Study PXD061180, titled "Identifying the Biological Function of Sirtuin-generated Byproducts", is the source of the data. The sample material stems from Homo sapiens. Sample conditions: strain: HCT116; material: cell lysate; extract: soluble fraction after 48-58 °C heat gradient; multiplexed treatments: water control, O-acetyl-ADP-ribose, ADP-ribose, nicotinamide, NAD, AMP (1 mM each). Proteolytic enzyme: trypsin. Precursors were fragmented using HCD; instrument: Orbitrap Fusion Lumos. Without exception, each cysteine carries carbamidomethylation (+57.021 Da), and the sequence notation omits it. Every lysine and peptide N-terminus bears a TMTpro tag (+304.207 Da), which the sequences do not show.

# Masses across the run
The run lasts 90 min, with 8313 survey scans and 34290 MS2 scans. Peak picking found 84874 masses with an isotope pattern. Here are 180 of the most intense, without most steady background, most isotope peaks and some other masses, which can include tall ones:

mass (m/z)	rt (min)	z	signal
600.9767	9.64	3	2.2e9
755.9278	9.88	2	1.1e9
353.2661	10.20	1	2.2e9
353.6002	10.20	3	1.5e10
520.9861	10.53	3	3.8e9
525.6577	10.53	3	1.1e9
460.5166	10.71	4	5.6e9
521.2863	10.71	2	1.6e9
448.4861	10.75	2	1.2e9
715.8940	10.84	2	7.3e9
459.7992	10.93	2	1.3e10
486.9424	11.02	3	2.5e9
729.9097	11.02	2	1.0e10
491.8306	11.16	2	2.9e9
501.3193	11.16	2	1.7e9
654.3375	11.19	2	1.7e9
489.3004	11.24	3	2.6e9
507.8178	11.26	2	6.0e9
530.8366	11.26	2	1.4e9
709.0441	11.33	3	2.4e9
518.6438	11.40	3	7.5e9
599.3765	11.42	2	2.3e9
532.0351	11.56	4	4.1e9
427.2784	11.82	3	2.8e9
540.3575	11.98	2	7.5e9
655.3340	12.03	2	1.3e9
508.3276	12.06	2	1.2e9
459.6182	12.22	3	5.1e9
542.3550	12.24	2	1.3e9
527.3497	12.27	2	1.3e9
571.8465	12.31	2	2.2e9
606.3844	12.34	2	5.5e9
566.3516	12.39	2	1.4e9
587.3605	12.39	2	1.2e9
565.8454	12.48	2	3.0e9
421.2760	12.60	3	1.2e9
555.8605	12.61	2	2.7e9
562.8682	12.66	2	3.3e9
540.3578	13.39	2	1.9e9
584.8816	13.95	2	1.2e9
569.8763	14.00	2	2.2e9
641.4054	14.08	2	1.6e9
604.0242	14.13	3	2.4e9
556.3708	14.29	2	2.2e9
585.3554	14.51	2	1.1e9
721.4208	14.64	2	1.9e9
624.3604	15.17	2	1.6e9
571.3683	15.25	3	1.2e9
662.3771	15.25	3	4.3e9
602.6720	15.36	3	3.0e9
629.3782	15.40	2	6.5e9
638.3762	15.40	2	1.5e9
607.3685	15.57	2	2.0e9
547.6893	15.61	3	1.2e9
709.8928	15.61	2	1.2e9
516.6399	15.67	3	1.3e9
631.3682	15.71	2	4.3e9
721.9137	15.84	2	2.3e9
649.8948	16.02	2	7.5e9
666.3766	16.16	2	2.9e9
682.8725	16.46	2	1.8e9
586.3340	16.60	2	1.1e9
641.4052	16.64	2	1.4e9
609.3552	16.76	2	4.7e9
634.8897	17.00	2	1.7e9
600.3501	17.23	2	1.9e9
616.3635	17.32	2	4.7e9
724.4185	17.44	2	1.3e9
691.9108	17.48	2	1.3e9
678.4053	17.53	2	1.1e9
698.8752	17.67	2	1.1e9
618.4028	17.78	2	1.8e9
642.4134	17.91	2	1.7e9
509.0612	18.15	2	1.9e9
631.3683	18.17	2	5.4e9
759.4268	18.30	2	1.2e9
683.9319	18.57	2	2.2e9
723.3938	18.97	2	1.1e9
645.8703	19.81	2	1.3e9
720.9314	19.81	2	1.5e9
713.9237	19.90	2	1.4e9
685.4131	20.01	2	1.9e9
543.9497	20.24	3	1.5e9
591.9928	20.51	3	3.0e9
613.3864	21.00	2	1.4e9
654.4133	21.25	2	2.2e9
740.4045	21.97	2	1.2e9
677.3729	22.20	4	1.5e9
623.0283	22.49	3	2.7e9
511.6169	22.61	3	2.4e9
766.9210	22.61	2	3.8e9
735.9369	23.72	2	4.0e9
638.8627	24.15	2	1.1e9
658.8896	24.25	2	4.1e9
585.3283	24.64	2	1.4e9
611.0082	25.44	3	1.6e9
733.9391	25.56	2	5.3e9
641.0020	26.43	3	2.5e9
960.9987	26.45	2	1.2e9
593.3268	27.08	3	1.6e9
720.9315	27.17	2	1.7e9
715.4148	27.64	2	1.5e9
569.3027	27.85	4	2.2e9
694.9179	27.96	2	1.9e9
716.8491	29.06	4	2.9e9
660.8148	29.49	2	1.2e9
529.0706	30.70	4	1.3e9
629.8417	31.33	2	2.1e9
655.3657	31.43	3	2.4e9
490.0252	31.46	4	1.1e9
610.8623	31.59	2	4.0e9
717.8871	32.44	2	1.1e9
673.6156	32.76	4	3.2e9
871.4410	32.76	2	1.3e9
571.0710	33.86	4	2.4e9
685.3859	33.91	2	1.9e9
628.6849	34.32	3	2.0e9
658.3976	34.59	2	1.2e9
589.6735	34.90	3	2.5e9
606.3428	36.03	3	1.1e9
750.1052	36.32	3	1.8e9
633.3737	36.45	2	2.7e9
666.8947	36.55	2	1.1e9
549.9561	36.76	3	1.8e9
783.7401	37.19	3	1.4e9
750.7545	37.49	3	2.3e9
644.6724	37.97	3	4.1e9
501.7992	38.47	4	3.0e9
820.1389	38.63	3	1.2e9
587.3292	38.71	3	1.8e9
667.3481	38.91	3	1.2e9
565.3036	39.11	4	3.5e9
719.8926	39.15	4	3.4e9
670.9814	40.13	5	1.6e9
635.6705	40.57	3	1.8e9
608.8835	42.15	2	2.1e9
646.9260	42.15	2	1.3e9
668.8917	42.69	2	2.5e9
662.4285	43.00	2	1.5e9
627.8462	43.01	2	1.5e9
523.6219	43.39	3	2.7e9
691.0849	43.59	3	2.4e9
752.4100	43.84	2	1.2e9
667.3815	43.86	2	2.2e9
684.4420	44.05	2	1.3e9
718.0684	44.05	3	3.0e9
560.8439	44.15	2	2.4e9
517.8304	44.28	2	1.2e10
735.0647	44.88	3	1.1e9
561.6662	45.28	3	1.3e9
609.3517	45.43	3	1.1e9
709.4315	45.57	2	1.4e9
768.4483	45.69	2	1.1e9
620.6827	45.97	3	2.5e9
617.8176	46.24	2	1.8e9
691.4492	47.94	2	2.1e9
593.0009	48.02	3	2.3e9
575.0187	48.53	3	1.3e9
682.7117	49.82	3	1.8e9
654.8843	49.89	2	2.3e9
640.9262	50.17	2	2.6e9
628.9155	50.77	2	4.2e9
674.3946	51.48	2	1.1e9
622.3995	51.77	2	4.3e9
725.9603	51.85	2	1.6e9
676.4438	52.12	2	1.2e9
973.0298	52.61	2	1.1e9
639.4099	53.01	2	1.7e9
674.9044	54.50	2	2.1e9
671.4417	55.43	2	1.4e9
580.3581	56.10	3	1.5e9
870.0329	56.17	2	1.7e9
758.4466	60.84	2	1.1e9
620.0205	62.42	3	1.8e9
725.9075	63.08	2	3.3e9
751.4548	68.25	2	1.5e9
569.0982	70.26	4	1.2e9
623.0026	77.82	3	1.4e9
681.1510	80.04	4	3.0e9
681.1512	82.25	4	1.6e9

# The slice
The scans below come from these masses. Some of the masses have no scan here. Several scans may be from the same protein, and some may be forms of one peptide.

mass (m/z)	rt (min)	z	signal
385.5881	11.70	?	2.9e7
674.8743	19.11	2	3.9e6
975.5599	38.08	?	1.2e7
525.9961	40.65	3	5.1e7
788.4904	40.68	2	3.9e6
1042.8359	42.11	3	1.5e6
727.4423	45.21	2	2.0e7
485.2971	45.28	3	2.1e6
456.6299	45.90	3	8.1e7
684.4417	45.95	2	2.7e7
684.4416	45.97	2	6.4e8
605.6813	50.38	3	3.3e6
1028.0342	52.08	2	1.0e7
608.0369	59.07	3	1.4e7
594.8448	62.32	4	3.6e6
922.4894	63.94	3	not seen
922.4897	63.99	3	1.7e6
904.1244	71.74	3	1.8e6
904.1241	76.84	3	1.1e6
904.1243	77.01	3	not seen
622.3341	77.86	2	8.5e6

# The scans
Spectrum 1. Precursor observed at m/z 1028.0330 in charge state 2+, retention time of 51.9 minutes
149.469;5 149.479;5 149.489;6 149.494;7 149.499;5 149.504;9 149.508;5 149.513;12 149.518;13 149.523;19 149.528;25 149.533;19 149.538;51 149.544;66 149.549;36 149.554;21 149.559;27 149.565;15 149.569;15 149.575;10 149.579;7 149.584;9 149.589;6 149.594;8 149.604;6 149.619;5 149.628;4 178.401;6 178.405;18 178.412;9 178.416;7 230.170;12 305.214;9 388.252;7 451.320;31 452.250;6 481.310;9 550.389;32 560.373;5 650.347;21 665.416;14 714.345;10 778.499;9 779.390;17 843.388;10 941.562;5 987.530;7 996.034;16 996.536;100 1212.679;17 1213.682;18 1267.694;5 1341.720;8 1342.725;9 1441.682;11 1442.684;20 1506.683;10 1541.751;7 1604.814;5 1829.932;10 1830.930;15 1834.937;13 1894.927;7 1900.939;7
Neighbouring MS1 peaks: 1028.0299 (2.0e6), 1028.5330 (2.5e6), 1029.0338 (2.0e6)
Call: M(ox)FDEPSSYLDVK (confidence 0.99)
Source protein: ATP-binding cassette sub-family E member 1 (ABCE1, P61221)
Matched peaks: 550.389 -> y2 | 451.320 -> y1 | 650.347 -> b3-CH4SO | 1213.682 -> y8 iso1 | 1212.679 -> y8 | 779.390 -> b4-CH4SO | 996.034 -> precursor-CH4SO 2+ | 665.416 -> y3 | 1441.682 -> b10-CH4SO | 714.345 -> b3 | 843.388 -> b4 | 1342.725 -> y9 iso1 | 305.214 -> intact tag | 778.499 -> y4 | 1341.720 -> y9 | 452.250 -> b1 | 941.562 -> y5

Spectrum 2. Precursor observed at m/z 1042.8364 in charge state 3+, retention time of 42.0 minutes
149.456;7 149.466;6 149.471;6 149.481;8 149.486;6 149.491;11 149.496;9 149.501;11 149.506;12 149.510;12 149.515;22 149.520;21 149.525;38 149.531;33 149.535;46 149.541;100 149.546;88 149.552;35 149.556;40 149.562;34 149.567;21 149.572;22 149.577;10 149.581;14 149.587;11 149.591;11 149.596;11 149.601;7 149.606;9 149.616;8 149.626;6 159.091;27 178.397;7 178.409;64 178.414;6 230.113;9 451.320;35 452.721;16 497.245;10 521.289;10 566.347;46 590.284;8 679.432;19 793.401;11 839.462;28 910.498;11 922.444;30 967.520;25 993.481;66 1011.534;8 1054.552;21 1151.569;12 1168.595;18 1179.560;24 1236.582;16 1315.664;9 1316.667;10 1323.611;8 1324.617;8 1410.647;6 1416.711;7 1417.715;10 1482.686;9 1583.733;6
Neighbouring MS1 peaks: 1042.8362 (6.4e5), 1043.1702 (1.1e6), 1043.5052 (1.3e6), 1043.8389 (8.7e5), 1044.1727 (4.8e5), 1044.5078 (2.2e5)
Call: TDNGTEAWGSSATQTFNSGACIDK (confidence 0.99)
Source protein: Trinucleotide repeat-containing gene 6A protein (TNRC6A, Q8NDV7)
Matched peaks: 993.481 -> b7 | 566.347 -> y2 | 451.320 -> y1 | 922.444 -> b6 | 839.462 -> y4 | 159.091 -> immonium W | 967.520 -> y6 | 1179.560 -> b8 | 1054.552 -> y7 | 679.432 -> y3 | 1168.595 -> y8 | 1236.582 -> b9 | 1151.569 -> y8-NH3 | 793.401 -> b5 | 910.498 -> y5 | 1417.715 -> y10 iso1 | 1316.667 -> y9 iso1 | 521.289 -> b2 | 1315.664 -> y9 | 1324.617 -> b10 iso1 | 1323.611 -> b10 | 1416.711 -> y10 | 1410.647 -> b11

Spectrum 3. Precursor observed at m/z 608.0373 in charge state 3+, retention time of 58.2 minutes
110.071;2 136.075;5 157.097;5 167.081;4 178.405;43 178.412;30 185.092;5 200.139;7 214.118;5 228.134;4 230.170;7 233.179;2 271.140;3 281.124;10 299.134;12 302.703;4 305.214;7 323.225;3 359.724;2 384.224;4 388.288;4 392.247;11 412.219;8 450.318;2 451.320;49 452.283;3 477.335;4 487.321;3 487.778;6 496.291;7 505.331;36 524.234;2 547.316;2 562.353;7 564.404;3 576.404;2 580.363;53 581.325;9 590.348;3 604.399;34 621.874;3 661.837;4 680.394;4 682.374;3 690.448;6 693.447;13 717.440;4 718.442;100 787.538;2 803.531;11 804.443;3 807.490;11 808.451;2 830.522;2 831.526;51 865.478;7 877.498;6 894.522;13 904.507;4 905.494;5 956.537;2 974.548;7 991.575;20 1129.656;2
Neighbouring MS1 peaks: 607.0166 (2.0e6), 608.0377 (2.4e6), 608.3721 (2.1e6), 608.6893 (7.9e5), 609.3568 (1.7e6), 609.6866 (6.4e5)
Call: SIVNLPSNLEK (confidence 0.99)
Source protein: ATP-binding cassette sub-family E member 1 (ABCE1, P61221)
Matched peaks: 718.442 -> b4 | 580.363 -> y2 | 831.526 -> b5 | 451.320 -> y1 | 505.331 -> b2 | 604.399 -> b3 | 991.575 -> y6 | 693.447 -> y3 | 894.522 -> y5 | 299.134 -> int. PSN | 392.247 -> b1 | 803.531 -> a5 | 807.490 -> y4 | 281.124 -> int. PSN-H2O | 412.219 -> int. NLPS | 562.353 -> y2-H2O | 305.214 -> intact tag | 974.548 -> y6-NH3 | 496.291 -> y6 2+ | 200.139 -> int. NL-CO | 877.498 -> y5-NH3 | 690.448 -> a4 | 487.778 -> y6-NH3 2+ | 185.092 -> int. PS | 214.118 -> int. VN | 157.097 -> int. PS-CO | 477.335 -> a2 | 167.081 -> int. PS-H2O | 228.134 -> int. NL | 487.321 -> b2-H2O | 1129.656 -> b8 | 576.404 -> a3

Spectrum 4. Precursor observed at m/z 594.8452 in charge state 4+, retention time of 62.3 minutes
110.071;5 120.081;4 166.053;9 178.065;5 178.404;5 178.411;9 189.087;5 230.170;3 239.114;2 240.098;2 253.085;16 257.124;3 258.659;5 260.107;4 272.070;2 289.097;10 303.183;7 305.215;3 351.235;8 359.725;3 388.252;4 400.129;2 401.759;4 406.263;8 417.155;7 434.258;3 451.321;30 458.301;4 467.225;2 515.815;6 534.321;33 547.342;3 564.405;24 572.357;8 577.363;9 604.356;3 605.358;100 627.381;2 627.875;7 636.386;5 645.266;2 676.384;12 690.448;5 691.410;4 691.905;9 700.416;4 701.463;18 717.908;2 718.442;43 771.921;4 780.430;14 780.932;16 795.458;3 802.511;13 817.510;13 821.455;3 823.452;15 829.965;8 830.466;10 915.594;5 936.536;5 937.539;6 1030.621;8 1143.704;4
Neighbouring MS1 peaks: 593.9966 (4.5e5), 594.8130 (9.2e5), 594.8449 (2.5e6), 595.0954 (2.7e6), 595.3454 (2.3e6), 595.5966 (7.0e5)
Call: TQAIVCQQLDLTHLK (confidence 0.99)
Source protein: ATP-binding cassette sub-family E member 1 (ABCE1, P61221)
Matched peaks: 605.358 -> b3 | 718.442 -> b4 | 534.321 -> b2 | 451.321 -> y1 | 564.405 -> y2 | 701.463 -> y3 | 780.932 -> y10 2+ iso1 | 780.430 -> y10 2+ | 802.511 -> y4 | 817.510 -> b5 | 830.466 -> y11 2+ iso1 | 289.097 -> int. CQ | 691.905 -> y9-NH3 2+ | 577.363 -> a3 | 572.357 -> y7 2+ | 1030.621 -> y6 | 406.263 -> b1 | 351.235 -> y3 2+ | 829.965 -> y11 2+ | 627.875 -> y8-NH3 2+ | 417.155 -> int. CQQ | 515.815 -> y6 2+ | 915.594 -> y5 | 636.386 -> y8 2+ | 690.448 -> a4 | 110.071 -> immonium H | 1143.704 -> y7 | 771.921 -> y10-NH3 2+ | 691.410 -> y9-H2O 2+ | 260.107 -> int. VC | 401.759 -> y4 2+ | 458.301 -> y5 2+ | 700.416 -> y9 2+ | 305.215 -> intact tag | 257.124 -> int. QQ | 821.455 -> y11-NH3 2+ | 239.114 -> int. TH | 467.225 -> int. DLTH | 627.381 -> y8-H2O 2+

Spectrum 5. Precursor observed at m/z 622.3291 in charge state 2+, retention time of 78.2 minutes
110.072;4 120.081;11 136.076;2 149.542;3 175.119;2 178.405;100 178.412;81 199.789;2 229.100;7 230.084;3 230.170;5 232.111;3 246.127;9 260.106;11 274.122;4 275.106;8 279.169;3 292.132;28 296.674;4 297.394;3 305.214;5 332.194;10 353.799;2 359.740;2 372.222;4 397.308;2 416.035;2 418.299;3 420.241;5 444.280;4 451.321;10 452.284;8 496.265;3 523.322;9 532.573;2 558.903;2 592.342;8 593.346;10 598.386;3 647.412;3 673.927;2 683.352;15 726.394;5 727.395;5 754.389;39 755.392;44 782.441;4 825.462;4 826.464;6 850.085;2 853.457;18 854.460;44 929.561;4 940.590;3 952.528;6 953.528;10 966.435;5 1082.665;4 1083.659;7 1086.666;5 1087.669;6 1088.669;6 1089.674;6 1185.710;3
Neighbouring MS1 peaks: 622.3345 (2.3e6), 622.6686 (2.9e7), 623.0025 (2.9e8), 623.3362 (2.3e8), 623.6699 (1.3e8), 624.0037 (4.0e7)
Call: FACAVVCI (confidence 0.99)
Source protein: ATP-binding cassette sub-family E member 1 (ABCE1, P61221)
Matched peaks: 754.389 -> b4 | 292.132 -> y2 | 853.457 -> b5 | 683.352 -> b3 | 120.081 -> immonium F | 523.322 -> b2 | 452.284 -> b1 | 952.528 -> b6 | 305.214 -> intact tag | 726.394 -> a4 | 274.122 -> y2-H2O | 825.462 -> a5

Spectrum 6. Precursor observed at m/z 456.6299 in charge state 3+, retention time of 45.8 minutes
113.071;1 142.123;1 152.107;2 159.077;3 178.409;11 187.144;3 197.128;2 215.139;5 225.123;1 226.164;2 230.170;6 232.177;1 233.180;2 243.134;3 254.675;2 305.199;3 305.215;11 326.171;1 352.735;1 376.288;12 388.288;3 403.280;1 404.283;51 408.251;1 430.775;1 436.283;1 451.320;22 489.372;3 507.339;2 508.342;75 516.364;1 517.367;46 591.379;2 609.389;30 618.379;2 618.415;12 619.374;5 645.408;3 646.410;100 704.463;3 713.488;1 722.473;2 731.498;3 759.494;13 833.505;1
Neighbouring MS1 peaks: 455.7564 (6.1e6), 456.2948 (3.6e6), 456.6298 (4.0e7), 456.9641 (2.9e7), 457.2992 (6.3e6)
Call: VLELTGK (confidence 0.99)
Source protein: Glutamine amidotransferase-like class 1 domain-containing protein 3, mitochondrial (GATD3, P0DPI2)
Matched peaks: 646.410 -> b3 | 508.342 -> y2 | 404.283 -> b1 | 517.367 -> b2 | 609.389 -> y3 | 451.320 -> y1 | 759.494 -> b4 | 376.288 -> a1 | 618.415 -> a3 | 305.215 -> intact tag | 215.139 -> int. LT | 731.498 -> a4 | 159.077 -> int. TG | 704.463 -> y4-H2O | 305.199 -> y3 2+ | 489.372 -> a2 | 187.144 -> int. LT-CO | 243.134 -> int. LE | 591.379 -> y3-H2O | 226.164 -> y1 2+ | 722.473 -> y4 | 197.128 -> int. LT-H2O | 254.675 -> y2 2+ | 352.735 -> y4-H2O 2+ | 225.123 -> int. LE-H2O | 833.505 -> y5-H2O

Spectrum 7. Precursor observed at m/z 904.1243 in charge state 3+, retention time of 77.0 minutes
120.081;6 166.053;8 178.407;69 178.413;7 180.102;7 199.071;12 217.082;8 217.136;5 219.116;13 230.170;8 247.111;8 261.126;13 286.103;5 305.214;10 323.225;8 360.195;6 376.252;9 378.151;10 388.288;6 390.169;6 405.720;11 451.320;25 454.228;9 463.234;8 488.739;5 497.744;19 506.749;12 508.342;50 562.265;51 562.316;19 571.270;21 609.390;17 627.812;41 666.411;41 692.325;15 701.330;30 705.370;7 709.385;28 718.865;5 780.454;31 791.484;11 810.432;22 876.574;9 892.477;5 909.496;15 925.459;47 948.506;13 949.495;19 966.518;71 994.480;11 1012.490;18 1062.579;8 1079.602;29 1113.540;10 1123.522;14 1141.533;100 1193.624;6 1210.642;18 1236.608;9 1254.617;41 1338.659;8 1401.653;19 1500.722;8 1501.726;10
Call: AGEFTDSEIM(ox)VMLGENGTGK (confidence 0.99)
Source protein: ATP-binding cassette sub-family E member 1 (ABCE1, P61221)
Matched peaks: 1141.533 -> b8 | 966.518 -> y7 | 508.342 -> y2 | 925.459 -> b6 | 666.411 -> y4 | 1254.617 -> b9 | 780.454 -> y5 | 1079.602 -> y8 | 709.385 -> b4 | 451.320 -> y1 | 810.432 -> b5 | 1401.653 -> b10 | 949.495 -> y7-NH3 | 562.316 -> b3 | 1210.642 -> y9 | 1012.490 -> b7 | 609.390 -> y3 | 909.496 -> y6 | 1123.522 -> b8-H2O | 219.116 -> int. M(ox)V-CO | 948.506 -> y7-H2O | 261.126 -> int. IM(ox) | 199.071 -> int. TD-H2O | 994.480 -> b7-H2O | 305.214 -> intact tag | 378.151 -> int. M(ox)VM | 1113.540 -> a8 | 1501.726 -> b11 iso1 | 1236.608 -> b9-H2O | 376.252 -> b1 | 247.111 -> int. M(ox)V | 1062.579 -> y8-NH3 | 217.082 -> int. TD | 1500.722 -> b11 | 390.169 -> int. EIM(ox) | 1193.624 -> y9-NH3 | 120.081 -> immonium F | 360.195 -> int. IM(ox)V | 892.477 -> y6-NH3

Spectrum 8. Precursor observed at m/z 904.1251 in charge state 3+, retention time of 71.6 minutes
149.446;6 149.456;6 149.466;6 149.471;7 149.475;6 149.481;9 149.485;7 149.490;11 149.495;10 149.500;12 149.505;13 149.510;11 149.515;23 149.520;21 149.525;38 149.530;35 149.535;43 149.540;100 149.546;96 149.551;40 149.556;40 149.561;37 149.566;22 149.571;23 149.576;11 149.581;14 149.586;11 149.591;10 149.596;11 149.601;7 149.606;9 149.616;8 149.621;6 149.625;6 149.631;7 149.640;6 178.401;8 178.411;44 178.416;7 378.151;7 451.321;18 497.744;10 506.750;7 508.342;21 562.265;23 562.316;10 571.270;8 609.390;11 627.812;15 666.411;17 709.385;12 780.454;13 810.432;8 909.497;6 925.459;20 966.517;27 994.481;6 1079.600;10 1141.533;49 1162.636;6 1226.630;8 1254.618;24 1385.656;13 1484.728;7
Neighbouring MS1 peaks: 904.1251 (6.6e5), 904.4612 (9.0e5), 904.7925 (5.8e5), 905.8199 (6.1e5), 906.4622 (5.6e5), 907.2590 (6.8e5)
Same precursor as scan 7, but 5 min earlier. A modification may sit on another residue here, which would move the fragments between the two sites. The peaks in common include scan 7's y1, y2, y3, y4, y5, y6, y7 and y8.
Call: AGEFTDSEIMVM(ox)LGENGTGK (confidence 0.99)
Source protein: ATP-binding cassette sub-family E member 1 (ABCE1, P61221)
Matched peaks: 1141.533 -> b8 | 966.517 -> y7 | 1254.618 -> b9 | 508.342 -> y2 | 925.459 -> b6 | 451.321 -> y1 | 666.411 -> y4 | 1385.656 -> b10 | 780.454 -> y5 | 709.385 -> b4 | 609.390 -> y3 | 562.316 -> b3 | 1079.600 -> y8 | 1226.630 -> y9 | 810.432 -> b5 | 1484.728 -> b11 | 378.151 -> int. MVM(ox) | 994.481 -> b7-H2O | 1162.636 -> y9-CH4SO | 909.497 -> y6

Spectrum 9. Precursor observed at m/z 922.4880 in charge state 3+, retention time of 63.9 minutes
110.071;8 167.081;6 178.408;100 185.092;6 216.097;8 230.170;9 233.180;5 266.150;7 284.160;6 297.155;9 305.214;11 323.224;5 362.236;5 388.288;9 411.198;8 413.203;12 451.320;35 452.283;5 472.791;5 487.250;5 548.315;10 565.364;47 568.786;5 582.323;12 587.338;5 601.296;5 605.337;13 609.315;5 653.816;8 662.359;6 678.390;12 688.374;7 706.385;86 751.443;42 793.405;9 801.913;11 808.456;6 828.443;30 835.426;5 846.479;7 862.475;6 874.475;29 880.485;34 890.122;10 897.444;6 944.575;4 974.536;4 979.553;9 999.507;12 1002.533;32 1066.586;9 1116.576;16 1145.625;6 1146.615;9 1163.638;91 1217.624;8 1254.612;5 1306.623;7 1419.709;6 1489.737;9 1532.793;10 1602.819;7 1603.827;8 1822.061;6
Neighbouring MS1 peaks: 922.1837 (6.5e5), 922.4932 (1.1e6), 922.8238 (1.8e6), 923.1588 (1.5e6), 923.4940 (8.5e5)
Call: GWGTPAQNTGTNLPSVEWNK (confidence 0.99)
Source protein: Trinucleotide repeat-containing gene 6A protein (TNRC6A, Q8NDV7)
Matched peaks: 1163.638 -> y7 | 706.385 -> b4 | 565.364 -> y2 | 751.443 -> y3 | 451.320 -> y1 | 880.485 -> y4 | 1002.533 -> b7 | 874.475 -> b6 | 1116.576 -> b8 | 605.337 -> b3 | 413.203 -> int. PSVE | 582.323 -> y7 2+ | 678.390 -> a4 | 305.214 -> intact tag | 548.315 -> b2 | 1489.737 -> b12 | 1066.586 -> y6 | 979.553 -> y5 | 297.155 -> int. PAQ | 1146.615 -> y7-NH3 | 1217.624 -> b9 | 1603.827 -> b13 iso1 | 216.097 -> int. NT | 411.198 -> int. PAQN | 688.374 -> b4-H2O | 266.150 -> int. PSV-H2O | 846.479 -> a6 | 1602.819 -> b13 | 284.160 -> int. PSV | 1145.625 -> y7-H2O | 167.081 -> int. PS-H2O | 185.092 -> int. PS | 862.475 -> y4-H2O | 362.236 -> b1 | 974.536 -> a7

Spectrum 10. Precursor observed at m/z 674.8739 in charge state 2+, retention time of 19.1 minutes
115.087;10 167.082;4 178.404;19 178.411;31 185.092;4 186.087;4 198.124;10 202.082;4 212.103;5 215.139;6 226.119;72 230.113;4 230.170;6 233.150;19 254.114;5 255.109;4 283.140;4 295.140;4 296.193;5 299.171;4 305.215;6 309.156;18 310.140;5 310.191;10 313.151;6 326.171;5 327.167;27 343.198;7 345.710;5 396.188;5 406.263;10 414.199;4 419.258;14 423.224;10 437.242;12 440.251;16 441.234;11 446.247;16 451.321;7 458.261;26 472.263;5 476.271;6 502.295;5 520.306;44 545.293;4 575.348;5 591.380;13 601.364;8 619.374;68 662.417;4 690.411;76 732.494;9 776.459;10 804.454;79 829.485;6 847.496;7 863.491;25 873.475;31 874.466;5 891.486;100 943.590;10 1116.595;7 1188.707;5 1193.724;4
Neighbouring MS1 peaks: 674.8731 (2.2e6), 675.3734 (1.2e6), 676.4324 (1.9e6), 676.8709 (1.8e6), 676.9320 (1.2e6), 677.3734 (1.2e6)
Call: NTVANSPQTL (confidence 0.99)
Source protein: ATP-binding cassette sub-family E member 1 (ABCE1, P61221)
Matched peaks: 891.486 -> b6 | 804.454 -> b5 | 690.411 -> b4 | 226.119 -> int. PQ | 619.374 -> b3 | 520.306 -> b2 | 873.475 -> b6-H2O | 327.167 -> int. PQT | 458.261 -> y4 | 863.491 -> a6 | 233.150 -> y2 | 309.156 -> int. PQT-H2O | 440.251 -> y4-H2O | 419.258 -> b1 | 591.380 -> a3 | 441.234 -> y4-NH3 | 776.459 -> a5 | 198.124 -> int. PQ-CO | 601.364 -> b3-H2O | 343.198 -> y3-H2O | 1116.595 -> b8 | 215.139 -> y2-H2O | 313.151 -> int. SPQ | 305.215 -> intact tag | 874.466 -> b6-NH3 | 212.103 -> int. QT-H2O | 502.295 -> b2-H2O | 295.140 -> int. SPQ-H2O | 167.082 -> int. SP-H2O | 185.092 -> int. SP | 662.417 -> a4 | 230.113 -> int. QT | 545.293 -> y5 | 202.082 -> int. NS | 414.199 -> int. SPQT | 186.087 -> int. AN

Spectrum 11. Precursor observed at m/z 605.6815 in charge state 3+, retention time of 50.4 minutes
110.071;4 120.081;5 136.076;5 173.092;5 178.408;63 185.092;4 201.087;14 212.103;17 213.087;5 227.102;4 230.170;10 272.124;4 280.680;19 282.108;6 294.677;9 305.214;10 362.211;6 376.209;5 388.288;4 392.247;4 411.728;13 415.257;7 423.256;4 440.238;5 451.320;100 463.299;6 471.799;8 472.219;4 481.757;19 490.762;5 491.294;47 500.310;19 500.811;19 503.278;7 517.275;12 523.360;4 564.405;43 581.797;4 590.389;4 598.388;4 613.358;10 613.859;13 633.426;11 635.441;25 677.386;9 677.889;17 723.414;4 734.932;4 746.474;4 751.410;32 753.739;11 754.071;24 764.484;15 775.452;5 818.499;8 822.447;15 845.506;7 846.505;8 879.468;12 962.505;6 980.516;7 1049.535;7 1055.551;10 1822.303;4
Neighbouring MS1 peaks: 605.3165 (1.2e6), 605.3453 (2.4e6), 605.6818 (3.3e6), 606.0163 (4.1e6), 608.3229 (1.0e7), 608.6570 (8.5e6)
Call: WPYAGTAEAIK (confidence 0.99)
Source protein: Glutamine amidotransferase-like class 1 domain-containing protein 3, mitochondrial (GATD3, P0DPI2)
Matched peaks: 451.320 -> y1 | 491.294 -> b1 | 564.405 -> y2 | 751.410 -> b3 | 635.441 -> y3 | 764.484 -> y4 | 822.447 -> b4 | 201.087 -> int. AE | 879.468 -> b5 | 305.214 -> intact tag | 818.499 -> y5-NH3 | 980.516 -> b6 | 962.505 -> b6-H2O | 463.299 -> a1 | 136.076 -> immonium Y | 173.092 -> int. TA | 746.474 -> y4-H2O | 272.124 -> int. AEA | 723.414 -> a3

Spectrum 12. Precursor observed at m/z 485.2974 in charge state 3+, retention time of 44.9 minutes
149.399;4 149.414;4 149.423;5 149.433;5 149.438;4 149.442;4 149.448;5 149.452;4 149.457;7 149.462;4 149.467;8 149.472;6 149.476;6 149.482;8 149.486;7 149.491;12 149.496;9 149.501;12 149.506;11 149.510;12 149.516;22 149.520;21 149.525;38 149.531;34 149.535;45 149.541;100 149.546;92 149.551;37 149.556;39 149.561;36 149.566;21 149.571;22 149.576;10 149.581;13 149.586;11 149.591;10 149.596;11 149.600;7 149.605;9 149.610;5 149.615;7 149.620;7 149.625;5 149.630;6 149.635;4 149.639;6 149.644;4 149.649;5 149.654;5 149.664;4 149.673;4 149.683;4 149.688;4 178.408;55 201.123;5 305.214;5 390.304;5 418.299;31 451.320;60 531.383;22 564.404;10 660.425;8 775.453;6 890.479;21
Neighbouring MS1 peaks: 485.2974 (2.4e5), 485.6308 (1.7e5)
Call: ILEDDLK (confidence 0.85)
Source protein: ATP-binding cassette sub-family E member 1 (ABCE1, P61221)
Matched peaks: 451.320 -> y1 | 418.299 -> b1 | 531.383 -> b2 | 890.479 -> b5 | 564.404 -> y2 | 660.425 -> b3 | 775.453 -> b4 | 390.304 -> a1 | 305.214 -> intact tag

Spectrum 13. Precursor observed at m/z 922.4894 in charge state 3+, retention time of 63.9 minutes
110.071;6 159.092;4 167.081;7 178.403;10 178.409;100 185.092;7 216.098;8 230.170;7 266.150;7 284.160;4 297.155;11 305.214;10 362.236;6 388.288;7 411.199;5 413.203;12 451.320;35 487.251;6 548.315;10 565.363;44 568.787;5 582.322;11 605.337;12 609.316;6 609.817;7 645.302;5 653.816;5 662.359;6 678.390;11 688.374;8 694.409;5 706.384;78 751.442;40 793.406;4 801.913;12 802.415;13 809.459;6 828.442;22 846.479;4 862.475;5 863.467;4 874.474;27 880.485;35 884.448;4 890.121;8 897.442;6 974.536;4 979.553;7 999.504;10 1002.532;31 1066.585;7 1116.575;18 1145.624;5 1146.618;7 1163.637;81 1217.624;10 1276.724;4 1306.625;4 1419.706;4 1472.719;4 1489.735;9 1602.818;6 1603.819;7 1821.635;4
Same precursor as scan 9 and at about the same time. The peaks in common include that scan's y1, y2, y3, y4, y5, y6, y7 and y7 2+.
Call: GWGTPAQNTGTNLPSVEWNK (confidence 0.99)
Source protein: Trinucleotide repeat-containing gene 6A protein (TNRC6A, Q8NDV7)
Matched peaks: 1163.637 -> y7 | 706.384 -> b4 | 565.363 -> y2 | 751.442 -> y3 | 451.320 -> y1 | 880.485 -> y4 | 1002.532 -> b7 | 874.474 -> b6 | 1116.575 -> b8 | 605.337 -> b3 | 413.203 -> int. PSVE | 582.322 -> y7 2+ | 678.390 -> a4 | 297.155 -> int. PAQ | 548.315 -> b2 | 1217.624 -> b9 | 305.214 -> intact tag | 1489.735 -> b12 | 216.098 -> int. NT | 688.374 -> b4-H2O | 1146.618 -> y7-NH3 | 266.150 -> int. PSV-H2O | 185.092 -> int. PS | 1603.819 -> b13 iso1 | 979.553 -> y5 | 167.081 -> int. PS-H2O | 1066.585 -> y6 | 362.236 -> b1 | 1602.818 -> b13 | 862.475 -> y4-H2O | 1145.624 -> y7-H2O | 411.199 -> int. PAQN | 846.479 -> a6 | 159.092 -> immonium W | 974.536 -> a7 | 1276.724 -> y8 | 1472.719 -> b12-NH3 | 284.160 -> int. PSV

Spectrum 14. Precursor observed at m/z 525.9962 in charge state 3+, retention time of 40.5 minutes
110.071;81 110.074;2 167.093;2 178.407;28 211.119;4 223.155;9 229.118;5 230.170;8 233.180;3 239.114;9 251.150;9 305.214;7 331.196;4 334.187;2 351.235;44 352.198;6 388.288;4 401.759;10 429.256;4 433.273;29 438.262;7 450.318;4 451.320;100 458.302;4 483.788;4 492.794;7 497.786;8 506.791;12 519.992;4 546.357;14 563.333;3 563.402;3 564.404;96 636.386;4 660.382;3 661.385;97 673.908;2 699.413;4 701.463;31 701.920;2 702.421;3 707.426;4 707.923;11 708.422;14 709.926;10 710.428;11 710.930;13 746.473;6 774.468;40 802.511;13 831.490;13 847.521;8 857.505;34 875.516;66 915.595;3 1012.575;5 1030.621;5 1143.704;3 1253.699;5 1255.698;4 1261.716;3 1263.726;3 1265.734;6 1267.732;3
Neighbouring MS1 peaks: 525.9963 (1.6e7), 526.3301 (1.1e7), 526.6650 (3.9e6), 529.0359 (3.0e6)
Against scan 4, the neutral mass is about 800.38 Da lighter. Recurring here: that scan's y3, y3 2+, y4, y4 2+, y5, y5 2+, y6 and y7.
Call: QLDLTHLK (confidence 0.99)
Source protein: ATP-binding cassette sub-family E member 1 (ABCE1, P61221)
Matched peaks: 451.320 -> y1 | 661.385 -> b3 | 564.404 -> y2 | 110.071 -> immonium H | 875.516 -> b5 | 351.235 -> y3 2+ | 774.468 -> b4 | 857.505 -> b5-H2O | 701.463 -> y3 | 433.273 -> b1 | 546.357 -> b2 | 802.511 -> y4 | 506.791 -> b6 2+ | 401.759 -> y4 2+ | 239.114 -> int. TH | 251.150 -> int. HL | 223.155 -> int. HL-CO | 847.521 -> a5 | 497.786 -> b6-H2O 2+ | 305.214 -> intact tag | 352.198 -> int. LTH | 746.473 -> a4 | 1012.575 -> b6 | 229.118 -> int. LD | 1030.621 -> y6 | 211.119 -> int. TH-CO | 519.992 -> precursor-H2O 3+ | 458.302 -> y5 2+ | 563.333 -> b7 2+ | 1143.704 -> y7 | 915.595 -> y5 | 334.187 -> int. LTH-H2O

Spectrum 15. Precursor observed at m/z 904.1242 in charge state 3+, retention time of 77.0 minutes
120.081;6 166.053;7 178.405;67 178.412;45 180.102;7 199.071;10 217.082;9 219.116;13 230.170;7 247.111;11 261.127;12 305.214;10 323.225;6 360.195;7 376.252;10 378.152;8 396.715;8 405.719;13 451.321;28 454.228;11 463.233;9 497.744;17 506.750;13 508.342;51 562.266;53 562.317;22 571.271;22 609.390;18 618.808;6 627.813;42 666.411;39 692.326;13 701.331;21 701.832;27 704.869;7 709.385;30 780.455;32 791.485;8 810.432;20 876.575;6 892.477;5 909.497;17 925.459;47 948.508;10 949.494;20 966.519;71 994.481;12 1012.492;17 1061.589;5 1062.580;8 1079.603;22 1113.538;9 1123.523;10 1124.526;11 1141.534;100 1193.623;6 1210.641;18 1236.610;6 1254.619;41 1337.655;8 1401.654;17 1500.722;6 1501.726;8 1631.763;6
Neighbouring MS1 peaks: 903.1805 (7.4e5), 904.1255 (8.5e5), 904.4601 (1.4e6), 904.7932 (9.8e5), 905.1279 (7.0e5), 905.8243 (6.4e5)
The same precursor as scan 7 and at about the same time. Recurring here: scan 7's y2, y3, y4, y5, y6, y7, y8 and y9.
Call: AGEFTDSEIM(ox)VMLGENGTGK (confidence 0.99)
Source protein: ATP-binding cassette sub-family E member 1 (ABCE1, P61221)
Matched peaks: 1141.534 -> b8 | 966.519 -> y7 | 508.342 -> y2 | 925.459 -> b6 | 1254.619 -> b9 | 666.411 -> y4 | 780.455 -> y5 | 709.385 -> b4 | 451.321 -> y1 | 1079.603 -> y8 | 562.317 -> b3 | 810.432 -> b5 | 949.494 -> y7-NH3 | 1210.641 -> y9 | 609.390 -> y3 | 909.497 -> y6 | 1012.492 -> b7 | 1401.654 -> b10 | 219.116 -> int. M(ox)V-CO | 994.481 -> b7-H2O | 261.127 -> int. IM(ox) | 1124.526 -> b8-H2O iso1 | 247.111 -> int. M(ox)V | 199.071 -> int. TD-H2O | 948.508 -> y7-H2O | 305.214 -> intact tag | 1123.523 -> b8-H2O | 376.252 -> b1 | 217.082 -> int. TD | 1113.538 -> a8 | 1062.580 -> y8-NH3 | 1337.655 -> b10-CH4SO | 378.152 -> int. M(ox)VM | 1501.726 -> b11 iso1 | 360.195 -> int. IM(ox)V | 1500.722 -> b11 | 1236.610 -> b9-H2O | 120.081 -> immonium F | 1631.763 -> b12 | 1193.623 -> y9-NH3 | 892.477 -> y6-NH3 | 1061.589 -> y8-H2O

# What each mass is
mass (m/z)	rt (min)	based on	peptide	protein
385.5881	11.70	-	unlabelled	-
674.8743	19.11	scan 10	NTVANSPQTL	ABCE1
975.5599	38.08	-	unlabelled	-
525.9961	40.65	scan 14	QLDLTHLK	ABCE1
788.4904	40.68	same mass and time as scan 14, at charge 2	QLDLTHLK	ABCE1
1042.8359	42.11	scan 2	TDNGTEAWGSSATQTFNSGACIDK	TNRC6A
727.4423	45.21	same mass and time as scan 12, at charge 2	ILEDDLK	ABCE1
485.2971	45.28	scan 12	ILEDDLK	ABCE1
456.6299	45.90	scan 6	VLELTGK	GATD3
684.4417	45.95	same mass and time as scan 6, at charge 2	VLELTGK	GATD3
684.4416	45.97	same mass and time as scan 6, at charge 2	VLELTGK	GATD3
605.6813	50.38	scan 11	WPYAGTAEAIK	GATD3
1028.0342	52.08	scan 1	M(ox)FDEPSSYLDVK	ABCE1
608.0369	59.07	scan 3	SIVNLPSNLEK	ABCE1
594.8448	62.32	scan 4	TQAIVCQQLDLTHLK	ABCE1
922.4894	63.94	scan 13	GWGTPAQNTGTNLPSVEWNK	TNRC6A
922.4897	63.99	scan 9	GWGTPAQNTGTNLPSVEWNK	TNRC6A
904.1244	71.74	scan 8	AGEFTDSEIMVM(ox)LGENGTGK	ABCE1
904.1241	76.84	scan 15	AGEFTDSEIM(ox)VMLGENGTGK	ABCE1
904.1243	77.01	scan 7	AGEFTDSEIM(ox)VMLGENGTGK	ABCE1
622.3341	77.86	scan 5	FACAVVCI	ABCE1

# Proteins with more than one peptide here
- Scans 1, 3, 4, 5, 7, 8, 10, 12, 14 and 15: 8 peptides of ATP-binding cassette sub-family E member 1 (ABCE1, P61221). These scans cover residues 71-81, 159-165, 196-210, 225-232, 239-250, 366-385 and 542-551 of its 599 residues.
- Scans 2, 9 and 13: 2 peptides of Trinucleotide repeat-containing gene 6A protein (TNRC6A, Q8NDV7). These scans cover residues 600-619 and 746-769 of its 1962 residues.
- Scans 6 and 11: 2 peptides of Glutamine amidotransferase-like class 1 domain-containing protein 3, mitochondrial (GATD3, P0DPI2). These scans cover residues 204-214 and 262-268 of its 268 residues.